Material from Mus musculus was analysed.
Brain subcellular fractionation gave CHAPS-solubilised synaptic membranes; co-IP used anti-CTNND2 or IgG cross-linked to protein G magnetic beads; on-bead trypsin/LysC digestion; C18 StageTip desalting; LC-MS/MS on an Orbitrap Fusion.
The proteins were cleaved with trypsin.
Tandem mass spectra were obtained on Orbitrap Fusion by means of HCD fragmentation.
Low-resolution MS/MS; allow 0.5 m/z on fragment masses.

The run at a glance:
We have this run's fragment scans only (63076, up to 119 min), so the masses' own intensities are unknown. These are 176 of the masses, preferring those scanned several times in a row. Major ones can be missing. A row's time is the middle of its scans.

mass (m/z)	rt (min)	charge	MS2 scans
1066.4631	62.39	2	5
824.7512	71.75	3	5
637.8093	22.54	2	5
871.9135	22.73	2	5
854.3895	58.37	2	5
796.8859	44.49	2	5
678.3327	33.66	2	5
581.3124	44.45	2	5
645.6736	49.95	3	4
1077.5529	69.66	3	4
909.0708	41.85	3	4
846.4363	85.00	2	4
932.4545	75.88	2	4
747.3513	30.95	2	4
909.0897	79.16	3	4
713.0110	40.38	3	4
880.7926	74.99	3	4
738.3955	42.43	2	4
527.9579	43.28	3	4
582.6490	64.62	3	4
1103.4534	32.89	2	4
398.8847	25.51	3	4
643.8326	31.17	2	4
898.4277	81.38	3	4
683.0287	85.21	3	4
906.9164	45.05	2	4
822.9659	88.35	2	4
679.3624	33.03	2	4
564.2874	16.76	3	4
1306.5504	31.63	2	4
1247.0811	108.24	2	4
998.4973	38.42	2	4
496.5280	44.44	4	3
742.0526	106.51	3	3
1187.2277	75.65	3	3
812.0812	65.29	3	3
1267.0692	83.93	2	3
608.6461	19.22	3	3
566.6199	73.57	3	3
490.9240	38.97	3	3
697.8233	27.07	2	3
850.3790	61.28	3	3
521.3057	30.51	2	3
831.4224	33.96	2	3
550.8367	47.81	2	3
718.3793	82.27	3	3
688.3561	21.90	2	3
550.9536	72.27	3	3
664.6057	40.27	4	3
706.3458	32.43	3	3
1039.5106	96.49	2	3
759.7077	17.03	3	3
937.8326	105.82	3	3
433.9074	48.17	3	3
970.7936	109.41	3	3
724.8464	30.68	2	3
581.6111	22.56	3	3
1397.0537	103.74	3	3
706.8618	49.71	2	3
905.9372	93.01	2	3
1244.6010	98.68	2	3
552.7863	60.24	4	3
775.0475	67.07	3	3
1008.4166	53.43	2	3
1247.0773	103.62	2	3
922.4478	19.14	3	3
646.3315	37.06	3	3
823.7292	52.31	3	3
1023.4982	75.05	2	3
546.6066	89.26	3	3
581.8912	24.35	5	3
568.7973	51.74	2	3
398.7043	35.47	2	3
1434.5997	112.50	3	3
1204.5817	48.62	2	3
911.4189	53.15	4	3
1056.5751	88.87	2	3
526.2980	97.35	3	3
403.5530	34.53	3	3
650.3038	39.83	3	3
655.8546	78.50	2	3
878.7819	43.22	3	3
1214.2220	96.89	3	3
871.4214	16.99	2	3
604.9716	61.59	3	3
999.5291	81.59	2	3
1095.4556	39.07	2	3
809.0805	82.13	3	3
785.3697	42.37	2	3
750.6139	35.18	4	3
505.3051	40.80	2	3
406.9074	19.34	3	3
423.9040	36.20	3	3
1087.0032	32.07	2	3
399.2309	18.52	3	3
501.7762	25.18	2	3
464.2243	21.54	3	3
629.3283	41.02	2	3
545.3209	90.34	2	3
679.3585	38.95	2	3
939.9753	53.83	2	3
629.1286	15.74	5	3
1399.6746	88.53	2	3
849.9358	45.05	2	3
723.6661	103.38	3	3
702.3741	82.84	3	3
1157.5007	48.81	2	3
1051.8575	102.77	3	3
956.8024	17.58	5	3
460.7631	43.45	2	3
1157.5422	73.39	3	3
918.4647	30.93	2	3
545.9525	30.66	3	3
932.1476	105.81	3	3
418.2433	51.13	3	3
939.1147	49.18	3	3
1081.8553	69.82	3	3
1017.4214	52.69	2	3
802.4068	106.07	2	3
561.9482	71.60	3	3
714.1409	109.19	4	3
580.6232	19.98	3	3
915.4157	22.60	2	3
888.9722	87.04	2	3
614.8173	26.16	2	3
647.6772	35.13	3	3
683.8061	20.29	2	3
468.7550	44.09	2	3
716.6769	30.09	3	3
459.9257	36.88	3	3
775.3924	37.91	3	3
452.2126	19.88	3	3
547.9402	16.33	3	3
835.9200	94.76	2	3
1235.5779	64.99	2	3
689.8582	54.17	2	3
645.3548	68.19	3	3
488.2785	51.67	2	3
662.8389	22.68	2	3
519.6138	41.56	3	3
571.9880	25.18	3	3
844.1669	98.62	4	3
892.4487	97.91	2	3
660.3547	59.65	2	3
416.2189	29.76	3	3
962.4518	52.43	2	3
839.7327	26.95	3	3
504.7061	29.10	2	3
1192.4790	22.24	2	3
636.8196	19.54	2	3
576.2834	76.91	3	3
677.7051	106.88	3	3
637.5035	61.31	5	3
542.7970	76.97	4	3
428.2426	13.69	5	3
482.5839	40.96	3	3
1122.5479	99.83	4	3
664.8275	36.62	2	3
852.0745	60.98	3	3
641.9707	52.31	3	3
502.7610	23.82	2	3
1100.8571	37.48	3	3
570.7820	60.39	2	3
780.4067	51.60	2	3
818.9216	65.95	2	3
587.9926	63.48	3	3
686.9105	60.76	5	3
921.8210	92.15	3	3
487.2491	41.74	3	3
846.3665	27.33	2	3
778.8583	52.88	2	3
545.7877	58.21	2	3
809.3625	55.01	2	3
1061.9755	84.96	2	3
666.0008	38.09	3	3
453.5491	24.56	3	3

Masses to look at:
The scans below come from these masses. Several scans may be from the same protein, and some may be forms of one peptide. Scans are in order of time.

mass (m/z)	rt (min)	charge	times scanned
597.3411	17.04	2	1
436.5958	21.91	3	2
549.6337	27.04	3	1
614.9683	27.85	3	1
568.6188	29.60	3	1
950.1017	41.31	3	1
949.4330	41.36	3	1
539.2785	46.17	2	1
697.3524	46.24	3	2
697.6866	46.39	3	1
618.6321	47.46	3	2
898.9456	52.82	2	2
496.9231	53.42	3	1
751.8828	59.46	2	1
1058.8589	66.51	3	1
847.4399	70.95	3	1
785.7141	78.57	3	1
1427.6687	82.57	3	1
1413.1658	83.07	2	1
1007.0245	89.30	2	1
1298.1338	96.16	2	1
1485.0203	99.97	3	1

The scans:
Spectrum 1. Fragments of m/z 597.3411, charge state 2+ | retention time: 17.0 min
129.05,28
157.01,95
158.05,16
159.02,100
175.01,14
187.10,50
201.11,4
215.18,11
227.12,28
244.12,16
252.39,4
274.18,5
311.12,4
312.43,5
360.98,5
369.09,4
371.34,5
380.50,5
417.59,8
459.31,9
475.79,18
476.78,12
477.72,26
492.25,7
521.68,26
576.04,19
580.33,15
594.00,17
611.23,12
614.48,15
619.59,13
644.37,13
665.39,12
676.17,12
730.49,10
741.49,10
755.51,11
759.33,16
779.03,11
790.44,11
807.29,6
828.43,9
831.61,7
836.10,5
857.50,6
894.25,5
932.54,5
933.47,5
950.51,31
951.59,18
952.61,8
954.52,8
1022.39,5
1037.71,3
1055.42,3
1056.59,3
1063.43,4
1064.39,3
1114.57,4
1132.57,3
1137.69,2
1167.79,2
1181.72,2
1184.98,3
Peptide matches:
1. RSPPNLSAVPR [uncertain]
2. AATPPGVARPTR [outside chance]
Another sequence also explains some of the peaks.
Peak identities (top candidate):
- 157.01: y1-18
- 950.51: y9
- 227.12: b2-17
- 129.05: a1
- 951.59: y9 M+1
- 475.79: y9^2
- 244.12: b2
- 175.01: y1
- 665.39: b6
- 932.54: y9-18
- 371.34: y3
- 1037.71: y10

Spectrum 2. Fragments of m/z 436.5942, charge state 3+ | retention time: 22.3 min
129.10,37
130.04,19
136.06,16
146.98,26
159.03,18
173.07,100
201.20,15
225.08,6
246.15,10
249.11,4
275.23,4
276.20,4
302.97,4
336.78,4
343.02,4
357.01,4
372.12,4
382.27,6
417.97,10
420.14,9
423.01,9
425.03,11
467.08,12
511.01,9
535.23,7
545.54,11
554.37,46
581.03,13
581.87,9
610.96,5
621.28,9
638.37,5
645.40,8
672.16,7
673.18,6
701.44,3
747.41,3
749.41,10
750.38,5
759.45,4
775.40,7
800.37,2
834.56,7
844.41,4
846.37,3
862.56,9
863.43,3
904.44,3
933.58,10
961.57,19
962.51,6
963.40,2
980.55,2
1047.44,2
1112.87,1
Peptide matches:
1. LSSGPPAQPKVVK [probable]
Peak identities:
- 173.07: a2
- 554.37: y11^2
- 129.10: y1-18
- 146.98: y1
- 201.20: b2
- 545.54: y11-18^2
- 417.97: b9^2
- 246.15: y2
- 511.01: y10^2

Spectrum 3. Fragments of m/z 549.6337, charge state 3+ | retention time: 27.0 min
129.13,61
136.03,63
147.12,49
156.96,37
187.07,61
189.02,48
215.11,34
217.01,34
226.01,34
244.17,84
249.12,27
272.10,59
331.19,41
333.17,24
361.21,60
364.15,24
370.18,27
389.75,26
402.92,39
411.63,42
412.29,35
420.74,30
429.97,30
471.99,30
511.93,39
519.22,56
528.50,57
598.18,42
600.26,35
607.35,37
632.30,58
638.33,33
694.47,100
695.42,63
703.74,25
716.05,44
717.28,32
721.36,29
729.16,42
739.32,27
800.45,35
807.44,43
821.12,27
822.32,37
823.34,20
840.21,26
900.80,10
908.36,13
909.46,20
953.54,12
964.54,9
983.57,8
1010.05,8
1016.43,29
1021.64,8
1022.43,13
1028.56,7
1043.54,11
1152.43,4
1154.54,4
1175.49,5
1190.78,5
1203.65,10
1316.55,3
Peptide matches:
1. HRVTSGTTLSYLSPK [secure]
Peak identities:
- 694.47: y6
- 244.17: y2
- 136.03: immonium Y
- 129.13: y1-18
- 361.21: b7-18^2
- 147.12: y1
- 807.44: y7
- 331.19: y3
- 511.93: b10-18^2
- 607.35: y5
- 638.33: b6
- 420.74: b8^2
- 721.36: b7-18
- 370.18: b7^2
- 739.32: b7
- 953.54: b9
- 1203.65: b11
- 1316.55: b12

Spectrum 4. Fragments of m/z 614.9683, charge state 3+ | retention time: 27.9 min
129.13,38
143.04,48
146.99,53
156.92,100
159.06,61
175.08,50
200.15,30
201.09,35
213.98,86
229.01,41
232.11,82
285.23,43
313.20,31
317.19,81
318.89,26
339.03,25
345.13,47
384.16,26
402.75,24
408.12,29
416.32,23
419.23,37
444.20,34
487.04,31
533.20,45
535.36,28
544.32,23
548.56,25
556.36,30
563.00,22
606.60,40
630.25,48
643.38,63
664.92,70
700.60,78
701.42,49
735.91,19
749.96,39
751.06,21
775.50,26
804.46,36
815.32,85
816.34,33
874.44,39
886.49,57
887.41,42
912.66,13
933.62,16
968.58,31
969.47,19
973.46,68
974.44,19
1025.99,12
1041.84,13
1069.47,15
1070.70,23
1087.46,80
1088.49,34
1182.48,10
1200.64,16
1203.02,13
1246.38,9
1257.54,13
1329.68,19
Peptide matches:
1. SSGLVAAGLNSAGDSHSQGK [secure]
Peak identities:
- 815.32: y8
- 232.11: b3
- 1087.46: y11
- 700.60: y15^2
- 664.92: y14^2
- 973.46: y10
- 643.38: b8 or y6
- 886.49: y9
- 146.99: y1 or a2
- 175.08: b2
- 345.13: b4
- 749.96: y16^2
- 129.13: y1-18
- 419.23: y4
- 444.20: b5
- 1088.49: y11 M+1
- 816.34: y8 M+1
- 487.04: y10^2
- 556.36: y5
- 408.12: y8^2
- 535.36: y11-18^2
- 416.32: a5
- 544.32: y11^2
- 974.44: y10 M+1
- 1200.64: b14 or y12
- 1069.47: y11-18
- 1257.54: y13

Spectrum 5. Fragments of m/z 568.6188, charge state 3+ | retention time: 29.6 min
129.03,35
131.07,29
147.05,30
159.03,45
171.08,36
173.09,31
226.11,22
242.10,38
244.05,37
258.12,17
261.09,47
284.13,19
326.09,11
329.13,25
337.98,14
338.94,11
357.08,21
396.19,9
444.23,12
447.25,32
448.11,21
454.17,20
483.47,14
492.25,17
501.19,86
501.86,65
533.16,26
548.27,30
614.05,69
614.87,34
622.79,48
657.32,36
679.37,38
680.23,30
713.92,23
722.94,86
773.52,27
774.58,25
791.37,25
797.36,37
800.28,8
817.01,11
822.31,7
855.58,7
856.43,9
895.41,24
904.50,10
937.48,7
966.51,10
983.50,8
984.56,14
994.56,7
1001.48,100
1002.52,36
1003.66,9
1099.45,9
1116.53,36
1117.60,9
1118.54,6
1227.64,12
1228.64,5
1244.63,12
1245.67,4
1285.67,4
Peptide matches:
1. ASTSLQDPLDKTGENK [secure]
Peak identities:
- 1001.48: y9
- 501.19: y9^2
- 722.94: y13^2
- 622.79: y11^2
- 261.09: y2
- 159.03: b2
- 242.10: b3-18
- 679.37: y12^2
- 244.05: y2-17
- 1002.52: y9 M+1
- 1116.53: y10
- 129.03: y1-18
- 447.25: y4
- 147.05: y1
- 548.27: y5
- 131.07: a2 or y2^2
- 773.52: y14^2
- 329.13: b4-18
- 791.37: y7
- 895.41: b9-18
- 492.25: y9-18^2
- 444.23: y8-17^2 or y8-18^2
- 1244.63: y11
- 817.01: y15^2
- 904.50: y8
- 1099.45: y10-17
- 396.19: y7^2
- 1117.60: y10 M+1
- 800.28: b8
- 983.50: y9-18
- 1245.67: y11 M+1

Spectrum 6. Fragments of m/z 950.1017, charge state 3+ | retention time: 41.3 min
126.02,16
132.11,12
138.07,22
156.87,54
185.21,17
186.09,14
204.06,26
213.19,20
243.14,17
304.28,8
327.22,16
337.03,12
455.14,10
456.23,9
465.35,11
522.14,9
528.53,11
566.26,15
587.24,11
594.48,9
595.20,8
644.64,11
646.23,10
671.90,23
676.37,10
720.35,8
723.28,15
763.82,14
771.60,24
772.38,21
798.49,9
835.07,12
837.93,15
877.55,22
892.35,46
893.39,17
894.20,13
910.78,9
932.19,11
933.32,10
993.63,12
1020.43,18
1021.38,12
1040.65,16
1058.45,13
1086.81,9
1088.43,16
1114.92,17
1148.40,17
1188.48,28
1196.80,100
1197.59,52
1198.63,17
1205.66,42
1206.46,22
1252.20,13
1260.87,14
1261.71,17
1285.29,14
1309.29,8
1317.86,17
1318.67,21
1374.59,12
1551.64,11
Peptide matches:
1. VLNQPSEGRECEAEVGQQGDSSLEER as its M+2 isotope [probable]
Peak identities:
- 1196.80: y22^2
- 156.87: y1-18
- 892.35: y8
- 1205.66: y11
- 1188.48: y11-17
- 671.90: b12^2
- 1206.46: y11 M+1
- 213.19: b2
- 1020.43: y9
- 185.21: a2
- 1148.40: y10
- 893.39: y8 M+1
- 1317.86: y24^2
- 327.22: b3
- 1260.87: y23^2
- 1374.59: y25^2
- 1021.38: y9 M+1
- 455.14: b4
- 720.35: y6
- 304.28: y2

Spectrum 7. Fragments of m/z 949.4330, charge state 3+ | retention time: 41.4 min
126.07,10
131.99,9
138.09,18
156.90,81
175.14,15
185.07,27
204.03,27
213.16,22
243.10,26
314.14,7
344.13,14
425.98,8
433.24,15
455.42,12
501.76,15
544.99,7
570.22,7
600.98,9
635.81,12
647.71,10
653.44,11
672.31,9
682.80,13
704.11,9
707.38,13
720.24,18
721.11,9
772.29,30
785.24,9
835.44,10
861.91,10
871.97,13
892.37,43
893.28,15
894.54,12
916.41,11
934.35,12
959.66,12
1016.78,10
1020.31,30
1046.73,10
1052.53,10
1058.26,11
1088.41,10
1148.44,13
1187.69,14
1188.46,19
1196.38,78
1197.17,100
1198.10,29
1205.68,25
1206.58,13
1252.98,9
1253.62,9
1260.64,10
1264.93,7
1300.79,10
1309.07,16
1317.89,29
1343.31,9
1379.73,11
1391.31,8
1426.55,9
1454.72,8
Peptide matches:
1. VLNQPSEGRECEAEVGQQGDSSLEER [secure]
Peak identities:
- 156.90: y1-18
- 1196.38: y22^2
- 892.37: y8
- 1020.31: y9
- 772.29: b14^2
- 1317.89: y24^2
- 185.07: a2
- 1205.68: y11
- 213.16: b2
- 1188.46: y11-17
- 720.24: y6
- 433.24: y3
- 175.14: y1
- 893.28: y8 M+1
- 1148.44: y10
- 1206.58: y11 M+1
- 707.38: b13^2
- 455.42: b4
- 835.44: y7
- 1260.64: y23^2
- 721.11: y6 M+1

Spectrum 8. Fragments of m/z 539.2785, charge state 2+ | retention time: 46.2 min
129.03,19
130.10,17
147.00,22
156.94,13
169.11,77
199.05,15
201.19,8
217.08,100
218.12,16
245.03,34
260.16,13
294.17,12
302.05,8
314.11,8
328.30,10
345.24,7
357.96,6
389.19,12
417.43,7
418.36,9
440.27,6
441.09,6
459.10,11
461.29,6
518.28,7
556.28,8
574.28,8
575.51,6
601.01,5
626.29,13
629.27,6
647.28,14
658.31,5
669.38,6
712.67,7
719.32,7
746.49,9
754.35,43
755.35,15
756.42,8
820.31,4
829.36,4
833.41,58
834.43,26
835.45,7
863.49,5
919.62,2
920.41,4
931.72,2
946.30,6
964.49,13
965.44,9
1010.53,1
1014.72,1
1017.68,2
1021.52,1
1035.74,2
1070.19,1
Peptide matches:
1. LMSVEEELK [secure]
Peak identities:
- 217.08: a2
- 833.41: y7
- 245.03: b2
- 834.43: y7 M+1
- 147.00: y1
- 129.03: y1-18
- 647.28: y5
- 964.49: y8
- 260.16: y2
- 389.19: y3
- 746.49: y6
- 965.44: y8 M+1
- 314.11: b3-18
- 518.28: y4
- 417.43: y7^2
- 629.27: y5-18

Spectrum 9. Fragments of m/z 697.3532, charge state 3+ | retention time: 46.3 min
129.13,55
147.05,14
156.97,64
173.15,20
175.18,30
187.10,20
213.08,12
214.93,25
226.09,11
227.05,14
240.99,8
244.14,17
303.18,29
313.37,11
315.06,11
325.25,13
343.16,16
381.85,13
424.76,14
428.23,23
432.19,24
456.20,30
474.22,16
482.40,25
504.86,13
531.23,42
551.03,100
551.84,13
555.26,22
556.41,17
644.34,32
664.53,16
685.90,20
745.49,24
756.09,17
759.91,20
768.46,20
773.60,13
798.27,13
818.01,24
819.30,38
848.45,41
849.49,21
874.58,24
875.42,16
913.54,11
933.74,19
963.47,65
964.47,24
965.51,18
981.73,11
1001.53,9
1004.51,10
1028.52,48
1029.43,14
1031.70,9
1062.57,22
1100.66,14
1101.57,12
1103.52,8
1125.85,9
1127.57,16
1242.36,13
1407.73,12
Peptide matches:
1. KDVIVQDDDVDCTLVEKR [secure]
Peak identities:
- 963.47: y8
- 1028.52: b9
- 531.23: y4
- 848.45: y7
- 644.34: y5
- 175.18: y1
- 456.20: b4
- 303.18: y2
- 482.40: y8^2
- 745.49: y6
- 874.58: y15^2
- 964.47: y8 M+1
- 818.01: y14^2
- 432.19: y3
- 428.23: a4
- 1062.57: y9
- 555.26: b5 or b10-18^2
- 849.49: y7 M+1
- 768.46: y13^2
- 244.14: b2
- 1127.57: b10
- 343.16: b3
- 1029.43: b9 M+1
- 424.76: y7^2
- 227.05: b2-17
- 798.27: b7
- 325.25: b3-18
- 1407.73: y12
- 913.54: b8
- 226.09: b2-18
- 981.73: y17^2

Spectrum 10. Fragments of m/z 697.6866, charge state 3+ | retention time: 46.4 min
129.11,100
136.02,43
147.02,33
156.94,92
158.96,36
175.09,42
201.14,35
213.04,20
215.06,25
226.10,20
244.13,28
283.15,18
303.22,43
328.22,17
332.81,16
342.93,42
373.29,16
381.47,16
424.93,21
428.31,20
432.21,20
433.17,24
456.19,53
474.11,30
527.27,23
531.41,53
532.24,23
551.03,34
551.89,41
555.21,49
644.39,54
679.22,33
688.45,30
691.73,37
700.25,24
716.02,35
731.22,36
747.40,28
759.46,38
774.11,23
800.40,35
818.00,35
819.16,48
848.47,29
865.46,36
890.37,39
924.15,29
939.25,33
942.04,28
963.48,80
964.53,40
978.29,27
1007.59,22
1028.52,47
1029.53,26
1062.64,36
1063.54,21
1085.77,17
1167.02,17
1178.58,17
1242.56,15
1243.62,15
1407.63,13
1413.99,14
Peptide matches:
1. KDVIVQDDDVDCTLVEKR as its M+1 isotope [secure]
Peak identities:
- 963.48: y8
- 644.39: y5
- 531.41: y4
- 456.19: b4
- 555.21: b5
- 1028.52: b9
- 303.22: y2
- 175.09: y1
- 964.53: y8 M+1
- 691.73: p-18^3
- 1062.64: y9
- 818.00: y14^2
- 848.47: y7
- 924.15: y16^2
- 244.13: b2
- 1029.53: b9 M+1
- 532.24: y4 M+1
- 527.27: a5
- 424.93: y7^2
- 1063.54: y9 M+1
- 432.21: y3
- 428.31: a4
- 226.10: b2-18
- 373.29: y6^2
- 1242.56: b11
- 1407.63: y12

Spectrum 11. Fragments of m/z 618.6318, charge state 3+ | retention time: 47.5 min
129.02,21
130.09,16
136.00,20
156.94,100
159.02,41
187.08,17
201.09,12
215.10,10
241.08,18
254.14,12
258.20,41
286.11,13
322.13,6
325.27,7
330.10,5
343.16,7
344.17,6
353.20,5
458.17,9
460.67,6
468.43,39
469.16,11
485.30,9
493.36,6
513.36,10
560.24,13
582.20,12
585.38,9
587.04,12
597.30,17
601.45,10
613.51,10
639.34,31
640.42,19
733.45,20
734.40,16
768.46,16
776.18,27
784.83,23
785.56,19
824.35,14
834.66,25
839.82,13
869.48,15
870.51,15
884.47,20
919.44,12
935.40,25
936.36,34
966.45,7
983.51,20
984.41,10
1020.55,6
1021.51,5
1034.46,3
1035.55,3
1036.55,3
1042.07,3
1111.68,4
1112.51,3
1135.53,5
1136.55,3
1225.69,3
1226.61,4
Peptide matches:
1. WVEDVNKNTEGPYFR [secure]
Peak identities:
- 159.02: immonium W
- 258.20: a2
- 639.34: y5
- 834.66: y14^2
- 784.83: y13^2
- 136.00: immonium Y
- 983.51: y8
- 768.46: y6
- 869.48: y7
- 286.11: b2
- 582.20: y4
- 613.51: y10^2
- 984.41: y8 M+1
- 485.30: y3
- 966.45: y8-17
- 322.13: y2
- 493.36: b8^2
- 1111.68: y9
- 1225.69: y10
- 1112.51: y9 M+1

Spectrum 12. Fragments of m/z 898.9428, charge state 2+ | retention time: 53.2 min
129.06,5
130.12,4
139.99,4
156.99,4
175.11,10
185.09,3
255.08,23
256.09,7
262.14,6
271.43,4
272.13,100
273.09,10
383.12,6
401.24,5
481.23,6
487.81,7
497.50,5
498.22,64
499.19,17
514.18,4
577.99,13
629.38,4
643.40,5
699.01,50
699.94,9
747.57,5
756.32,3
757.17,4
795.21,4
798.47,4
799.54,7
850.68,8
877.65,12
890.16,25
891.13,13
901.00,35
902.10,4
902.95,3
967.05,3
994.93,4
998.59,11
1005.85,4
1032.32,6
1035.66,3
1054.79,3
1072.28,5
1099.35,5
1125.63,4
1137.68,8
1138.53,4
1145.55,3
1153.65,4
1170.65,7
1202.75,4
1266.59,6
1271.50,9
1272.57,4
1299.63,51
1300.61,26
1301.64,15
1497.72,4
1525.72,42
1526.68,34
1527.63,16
Peptide matches:
1. (ac)-AATDLERVSNAEPEPR [secure]
Peak identities:
- 272.13: y2
- 498.22: y4
- 1299.63: b12
- 699.01: y12^2 or b13^2
- 1525.72: b14
- 1526.68: b14 M+1
- 1300.61: b12 M+1
- 890.16: p-18^2
- 255.08: y2-17
- 499.19: y4 M+1
- 577.99: y10^2
- 998.59: y9
- 175.11: y1
- 1170.65: b11
- 799.54: b7
- 1266.59: y11-17
- 481.23: y4-17
- 643.40: b6
- 514.18: b5
- 1497.72: a14
- 1153.65: b11-17
- 756.32: y13^2
- 185.09: b2

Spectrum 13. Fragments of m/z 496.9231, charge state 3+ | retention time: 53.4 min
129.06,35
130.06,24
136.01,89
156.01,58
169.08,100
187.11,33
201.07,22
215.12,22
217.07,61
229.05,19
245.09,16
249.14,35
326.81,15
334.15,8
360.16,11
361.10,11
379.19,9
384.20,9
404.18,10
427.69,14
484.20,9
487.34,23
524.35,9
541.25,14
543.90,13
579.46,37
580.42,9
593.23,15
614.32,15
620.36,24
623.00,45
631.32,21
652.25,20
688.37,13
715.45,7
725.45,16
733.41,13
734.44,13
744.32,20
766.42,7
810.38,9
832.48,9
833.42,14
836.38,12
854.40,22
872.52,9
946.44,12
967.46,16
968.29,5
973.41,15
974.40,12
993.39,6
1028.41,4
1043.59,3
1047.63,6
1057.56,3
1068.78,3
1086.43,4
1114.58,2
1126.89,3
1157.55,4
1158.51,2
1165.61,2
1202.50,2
Peptide matches:
1. LMSALTQLKESMH [secure]
Peak identities:
- 217.07: a2
- 156.01: y1
- 623.00: y11^2
- 579.46: y10^2
- 249.14: y6^3
- 487.34: y8^2
- 854.40: y7-18
- 631.32: y5
- 744.32: y6
- 245.09: b2
- 973.41: y8
- 593.23: b11-17^2 or b11-18^2
- 427.69: y7-18^2
- 543.90: y9^2
- 688.37: y12^2
- 974.40: y8 M+1
- 872.52: y7
- 1157.55: y10
- 1086.43: y9
- 1158.51: y10 M+1
- 1202.50: b11

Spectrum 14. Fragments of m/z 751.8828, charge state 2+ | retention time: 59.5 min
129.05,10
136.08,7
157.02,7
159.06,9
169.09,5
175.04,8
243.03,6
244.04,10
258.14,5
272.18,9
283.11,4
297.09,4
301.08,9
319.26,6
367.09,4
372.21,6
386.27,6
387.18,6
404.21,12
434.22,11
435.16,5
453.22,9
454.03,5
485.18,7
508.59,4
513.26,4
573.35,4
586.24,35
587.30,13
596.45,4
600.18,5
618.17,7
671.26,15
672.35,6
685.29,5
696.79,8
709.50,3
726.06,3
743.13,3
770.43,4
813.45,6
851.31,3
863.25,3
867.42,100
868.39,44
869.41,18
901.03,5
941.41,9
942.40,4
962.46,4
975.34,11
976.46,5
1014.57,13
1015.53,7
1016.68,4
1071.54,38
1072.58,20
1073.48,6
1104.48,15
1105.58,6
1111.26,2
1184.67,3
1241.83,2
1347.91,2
Peptide matches:
1. SSSGLGFPVGEVNPR [secure]
Peak identities:
- 867.42: y8
- 868.39: y8 M+1
- 1071.54: y10
- 1072.58: y10 M+1
- 671.26: y6
- 1014.57: y9
- 404.21: a5
- 434.22: y8^2
- 244.04: b3-18
- 301.08: b4-18
- 272.18: y2
- 1015.53: y9 M+1
- 485.18: y4
- 618.17: b7-18
- 386.27: y3
- 672.35: y6 M+1
- 770.43: y7
- 1184.67: y11

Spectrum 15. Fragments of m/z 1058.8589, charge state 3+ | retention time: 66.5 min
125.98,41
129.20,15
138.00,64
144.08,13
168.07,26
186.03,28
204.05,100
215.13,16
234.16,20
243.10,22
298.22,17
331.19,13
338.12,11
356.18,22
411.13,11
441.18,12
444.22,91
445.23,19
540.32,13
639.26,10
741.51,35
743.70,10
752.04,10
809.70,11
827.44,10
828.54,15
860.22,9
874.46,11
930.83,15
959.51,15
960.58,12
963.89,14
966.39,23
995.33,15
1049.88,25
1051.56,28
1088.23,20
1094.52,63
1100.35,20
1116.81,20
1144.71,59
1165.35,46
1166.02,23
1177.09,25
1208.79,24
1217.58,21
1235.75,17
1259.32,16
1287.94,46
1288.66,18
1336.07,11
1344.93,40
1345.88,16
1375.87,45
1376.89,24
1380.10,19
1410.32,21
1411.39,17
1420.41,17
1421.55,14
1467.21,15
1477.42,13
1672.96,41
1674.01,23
Peptide matches:
1. ELLMNGTSPTAEAIGLKGSSPTSPCSSVQPSK [probable]
Peak identities:
- 1287.94: y27^2
- 1165.35: y24^2
- 1344.93: y28^2
- 1208.79: y25^2
- 966.39: y20^2
- 356.18: b3
- 243.10: b2
- 1410.32: y29^2
- 1217.58: y12
- 234.16: y2
- 1116.81: y23^2
- 1259.32: y26^2
- 215.13: a2
- 930.83: y19^2
- 129.20: y1-18
- 1467.21: y30^2
- 331.19: y3
- 540.32: y5-18
- 441.18: y4-18
- 338.12: b3-18

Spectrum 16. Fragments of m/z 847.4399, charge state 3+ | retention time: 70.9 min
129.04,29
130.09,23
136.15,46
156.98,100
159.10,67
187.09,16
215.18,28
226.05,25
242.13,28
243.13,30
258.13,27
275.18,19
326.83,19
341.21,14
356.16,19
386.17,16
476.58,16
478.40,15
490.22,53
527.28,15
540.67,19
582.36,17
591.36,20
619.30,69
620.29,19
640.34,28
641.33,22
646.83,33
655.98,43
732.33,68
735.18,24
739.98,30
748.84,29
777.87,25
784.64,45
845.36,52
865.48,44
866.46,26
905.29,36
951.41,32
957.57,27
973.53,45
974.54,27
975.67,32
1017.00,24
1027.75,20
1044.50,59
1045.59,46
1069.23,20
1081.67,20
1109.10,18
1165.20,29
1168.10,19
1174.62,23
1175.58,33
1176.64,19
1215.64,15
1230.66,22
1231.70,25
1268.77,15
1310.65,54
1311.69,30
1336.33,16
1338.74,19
Peptide matches:
1. LQERLPQSQTEWAQLLESQQK [secure]
Peak identities:
- 619.30: y5
- 732.33: y6
- 159.10: immonium W
- 1044.50: y9
- 1310.65: b11
- 490.22: y4
- 845.36: y7
- 1045.59: y9 M+1
- 973.53: y8
- 784.64: b13^2
- 865.48: b7
- 655.98: b11^2
- 905.29: b15^2
- 646.83: b11-18^2
- 951.41: y16^2
- 739.98: b12-18^2
- 1311.69: b11 M+1
- 129.04: y1-18
- 748.84: b12^2
- 640.34: b5
- 242.13: b2
- 974.54: y8 M+1
- 258.13: y2-17
- 866.46: b7 M+1
- 1017.00: b17-18^2
- 1230.66: y10
- 591.36: b10^2
- 620.29: y5 M+1
- 540.67: b9^2
- 275.18: y2
- 582.36: b10-18^2
- 386.17: y3-17
- 527.28: b4

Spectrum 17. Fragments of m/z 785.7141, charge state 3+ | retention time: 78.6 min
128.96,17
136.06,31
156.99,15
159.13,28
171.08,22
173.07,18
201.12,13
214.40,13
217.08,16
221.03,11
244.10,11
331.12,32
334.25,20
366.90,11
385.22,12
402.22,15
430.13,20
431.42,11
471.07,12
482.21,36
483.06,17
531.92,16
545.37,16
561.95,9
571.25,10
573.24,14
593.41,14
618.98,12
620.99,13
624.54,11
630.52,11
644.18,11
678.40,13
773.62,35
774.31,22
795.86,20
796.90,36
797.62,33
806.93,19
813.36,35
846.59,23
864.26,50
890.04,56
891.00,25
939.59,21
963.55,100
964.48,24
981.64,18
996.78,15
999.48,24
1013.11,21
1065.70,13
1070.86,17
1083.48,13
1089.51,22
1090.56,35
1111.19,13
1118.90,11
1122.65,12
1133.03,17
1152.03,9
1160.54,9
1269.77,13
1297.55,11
Peptide matches:
1. TDNVFWGEHFEFHNLPPLR [secure]
Peak identities:
- 963.55: y15^2
- 890.04: y14^2
- 796.90: y13^2
- 482.21: y4
- 331.12: b3
- 159.13: immonium W
- 846.59: y7
- 1013.11: y16^2
- 430.13: b4
- 217.08: b2
- 531.92: y13^3
- 1269.77: y10
- 385.22: y3
- 1122.65: y9
- 561.95: y9^2

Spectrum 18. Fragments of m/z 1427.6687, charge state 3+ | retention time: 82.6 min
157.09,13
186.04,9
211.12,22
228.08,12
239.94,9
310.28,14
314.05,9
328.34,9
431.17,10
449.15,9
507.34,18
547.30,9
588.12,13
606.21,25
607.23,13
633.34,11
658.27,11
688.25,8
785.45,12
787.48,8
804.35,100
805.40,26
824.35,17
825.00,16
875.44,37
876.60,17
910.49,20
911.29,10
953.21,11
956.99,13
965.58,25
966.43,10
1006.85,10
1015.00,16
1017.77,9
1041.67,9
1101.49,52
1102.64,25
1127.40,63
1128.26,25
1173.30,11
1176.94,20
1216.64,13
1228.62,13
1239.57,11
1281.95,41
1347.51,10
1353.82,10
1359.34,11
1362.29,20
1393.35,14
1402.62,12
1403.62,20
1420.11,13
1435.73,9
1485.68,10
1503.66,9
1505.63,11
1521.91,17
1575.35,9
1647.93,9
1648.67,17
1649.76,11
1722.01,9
Peptide matches:
1. NLMGSSIGYHTSVSSPTPLVPDTYEPDGYNPEAPSITSSGR [probable]
Peak identities:
- 804.35: y8
- 1127.40: y21^2
- 1101.49: y11
- 1281.95: y24^2
- 875.44: y9
- 805.40: y8 M+1
- 1102.64: y11 M+1
- 965.58: b19^2
- 211.12: b2-17
- 1176.94: y22^2
- 507.34: y5
- 824.35: y16^2
- 876.60: y9 M+1
- 1015.00: b20^2
- 157.09: y1-18
- 228.08: b2
- 1347.51: b13
- 1503.66: b15-18
- 1435.73: y14
- 1647.93: y16

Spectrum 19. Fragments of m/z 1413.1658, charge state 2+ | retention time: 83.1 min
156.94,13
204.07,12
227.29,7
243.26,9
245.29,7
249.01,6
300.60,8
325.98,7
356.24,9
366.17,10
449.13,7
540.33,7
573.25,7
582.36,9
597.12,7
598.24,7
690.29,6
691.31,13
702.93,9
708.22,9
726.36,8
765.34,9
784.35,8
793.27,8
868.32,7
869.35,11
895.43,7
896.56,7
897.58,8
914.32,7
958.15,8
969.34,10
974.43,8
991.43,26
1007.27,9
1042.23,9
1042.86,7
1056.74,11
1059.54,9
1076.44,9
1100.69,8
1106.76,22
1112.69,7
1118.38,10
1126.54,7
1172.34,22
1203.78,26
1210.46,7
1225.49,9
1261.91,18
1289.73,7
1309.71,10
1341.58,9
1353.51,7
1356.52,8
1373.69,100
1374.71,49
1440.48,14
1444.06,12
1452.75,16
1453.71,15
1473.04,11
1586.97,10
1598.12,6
Peptide matches:
1. LLNQEEGEYYNVPVADADNCSLLQK [probable]
Peak identities:
- 1373.69: y13
- 1374.71: y13 M+1
- 991.43: y9
- 1106.76: y10
- 1452.75: b12
- 1453.71: b12 M+1
- 691.31: y6
- 1586.97: y15
- 1076.44: b9
- 1059.54: b9-17
- 1356.52: y24^2 or y13-17
- 974.43: y9-17
- 784.35: b7
- 896.56: b8-17
- 1353.51: b11
- 895.43: b8-18
- 227.29: b2

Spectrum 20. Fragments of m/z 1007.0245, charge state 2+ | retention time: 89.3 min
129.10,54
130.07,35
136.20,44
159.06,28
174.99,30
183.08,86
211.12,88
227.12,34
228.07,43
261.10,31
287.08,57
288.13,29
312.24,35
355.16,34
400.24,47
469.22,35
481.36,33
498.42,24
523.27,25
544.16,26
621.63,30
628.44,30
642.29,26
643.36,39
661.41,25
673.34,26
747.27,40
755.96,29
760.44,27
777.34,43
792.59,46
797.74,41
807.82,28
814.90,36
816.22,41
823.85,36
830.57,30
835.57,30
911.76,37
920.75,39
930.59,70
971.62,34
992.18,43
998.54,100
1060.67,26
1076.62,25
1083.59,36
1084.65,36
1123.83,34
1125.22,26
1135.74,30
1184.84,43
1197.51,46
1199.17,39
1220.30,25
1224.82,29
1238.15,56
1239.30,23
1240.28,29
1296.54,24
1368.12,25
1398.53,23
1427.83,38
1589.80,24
Peptide matches:
1. (ac)-MLLSVTSRPGISTFGYNK [secure]
Peak identities:
- 930.59: b8
- 287.08: b2
- 129.10: y1-18
- 400.24: b3
- 1197.51: b11
- 136.20: immonium Y
- 816.22: y7
- 920.75: y17^2
- 1427.83: y13
- 1083.59: y10
- 469.22: b4-18
- 481.36: y4
- 261.10: y2
- 628.44: y5
- 807.82: y15^2
- 1589.80: b15

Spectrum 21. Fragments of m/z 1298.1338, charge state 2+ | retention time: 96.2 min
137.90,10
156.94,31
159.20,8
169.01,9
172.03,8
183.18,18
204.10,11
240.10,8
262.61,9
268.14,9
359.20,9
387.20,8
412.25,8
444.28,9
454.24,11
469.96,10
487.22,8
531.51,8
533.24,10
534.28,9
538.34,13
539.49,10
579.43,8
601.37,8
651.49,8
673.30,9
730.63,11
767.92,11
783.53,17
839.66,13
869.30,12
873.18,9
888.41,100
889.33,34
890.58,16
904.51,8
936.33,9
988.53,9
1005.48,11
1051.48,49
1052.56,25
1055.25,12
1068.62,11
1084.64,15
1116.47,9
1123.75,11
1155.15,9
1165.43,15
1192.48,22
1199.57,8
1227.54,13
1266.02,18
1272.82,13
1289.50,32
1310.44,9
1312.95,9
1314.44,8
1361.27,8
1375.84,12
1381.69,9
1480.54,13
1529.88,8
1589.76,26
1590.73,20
Peptide matches: unassigned

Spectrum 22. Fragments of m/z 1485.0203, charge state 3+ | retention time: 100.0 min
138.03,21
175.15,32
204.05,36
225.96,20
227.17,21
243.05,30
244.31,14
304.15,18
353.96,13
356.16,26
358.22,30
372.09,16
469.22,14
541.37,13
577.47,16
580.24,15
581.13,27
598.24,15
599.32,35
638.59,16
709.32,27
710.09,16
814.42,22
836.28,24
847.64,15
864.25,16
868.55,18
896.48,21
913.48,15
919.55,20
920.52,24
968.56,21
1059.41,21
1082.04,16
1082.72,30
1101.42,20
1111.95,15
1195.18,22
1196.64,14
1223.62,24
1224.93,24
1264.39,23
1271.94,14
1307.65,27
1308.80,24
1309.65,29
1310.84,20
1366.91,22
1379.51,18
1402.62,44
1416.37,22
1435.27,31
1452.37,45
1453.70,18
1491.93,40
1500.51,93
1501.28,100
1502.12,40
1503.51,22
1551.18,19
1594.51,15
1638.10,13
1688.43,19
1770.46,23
Peptide matches:
1. LLNQEEGEYYNVPVADADNCSLLQKFEACNYPLELYER [probable]
Peak identities:
- 1501.28: y26^2
- 1452.37: y25^2 or b12
- 175.15: y1
- 1082.72: y8
- 709.32: y5
- 227.17: b2
- 896.48: b8-17
- 919.55: y7
- 1551.18: y27^2
- 304.15: y2
- 580.24: y4
- 913.48: b8
- 598.24: b5
- 469.22: b4
- 1196.64: y9

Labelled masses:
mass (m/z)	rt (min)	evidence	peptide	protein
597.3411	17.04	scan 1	RSPPNLSAVPR (only a guess)	Yap1, if the peptide is right
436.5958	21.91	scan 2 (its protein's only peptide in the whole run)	LSSGPPAQPKVVK	Histone-lysine N-methyltransferase SETDB2 (B4XVP7) (rests on one peptide)
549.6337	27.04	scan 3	HRVTSGTTLSYLSPK	Stau2
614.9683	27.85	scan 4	SSGLVAAGLNSAGDSHSQGK	Ddn
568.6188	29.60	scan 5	ASTSLQDPLDKTGENK	Stau2
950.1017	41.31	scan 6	VLNQPSEGRECEAEVGQQGDSSLEER as its M+2 isotope	Ddn
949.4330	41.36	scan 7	VLNQPSEGRECEAEVGQQGDSSLEER	Ddn
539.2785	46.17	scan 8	LMSVEEELK	Dab2ip
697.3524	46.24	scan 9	KDVIVQDDDVDCTLVEKR	Prkcg
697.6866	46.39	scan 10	KDVIVQDDDVDCTLVEKR as its M+1 isotope	Prkcg
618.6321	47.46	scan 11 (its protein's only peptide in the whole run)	WVEDVNKNTEGPYFR	Adam22 (rests on one peptide)
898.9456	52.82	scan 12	(ac)-AATDLERVSNAEPEPR	Septin8
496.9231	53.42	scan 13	LMSALTQLKESMH	a variant or close relative of Dab2ip
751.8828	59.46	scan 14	SSSGLGFPVGEVNPR	Ddn
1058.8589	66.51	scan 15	ELLMNGTSPTAEAIGLKGSSPTSPCSSVQPSK	Stau2
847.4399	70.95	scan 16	LQERLPQSQTEWAQLLESQQK	Gramd1b
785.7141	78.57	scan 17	TDNVFWGEHFEFHNLPPLR	Dab2ip
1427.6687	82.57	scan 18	NLMGSSIGYHTSVSSPTPLVPDTYEPDGYNPEAPSITSSGR	-
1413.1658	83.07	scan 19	LLNQEEGEYYNVPVADADNCSLLQK	Prkcg
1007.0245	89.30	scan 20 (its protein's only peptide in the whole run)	(ac)-MLLSVTSRPGISTFGYNK	Rbms2 (rests on one peptide)
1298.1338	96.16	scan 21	unlabelled	-
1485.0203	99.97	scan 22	LLNQEEGEYYNVPVADADNCSLLQKFEACNYPLELYER	Prkcg

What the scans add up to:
- Scans 3, 5 and 15: 3 peptides of Double-stranded RNA-binding protein Staufen homolog 2 (Stau2, Q8CJ67). These scans cover residues 377-392, 428-442 and 467-498 of its 570 residues.
- Scans 4, 6, 7 and 14: 3 peptides of Dendrin (Ddn, Q80TS7). These scans cover residues 317-336 and 519-559 of its 710 residues.
- Scans 8, 13 and 17: 3 peptides of Disabled homolog 2-interacting protein (Dab2ip, Q3UHC7) or of its close relatives.
- Scans 9, 10, 19 and 22: 3 peptides of Protein kinase C gamma type (Prkcg, P63318). These scans cover residues 277-314 and 384-401 of its 697 residues.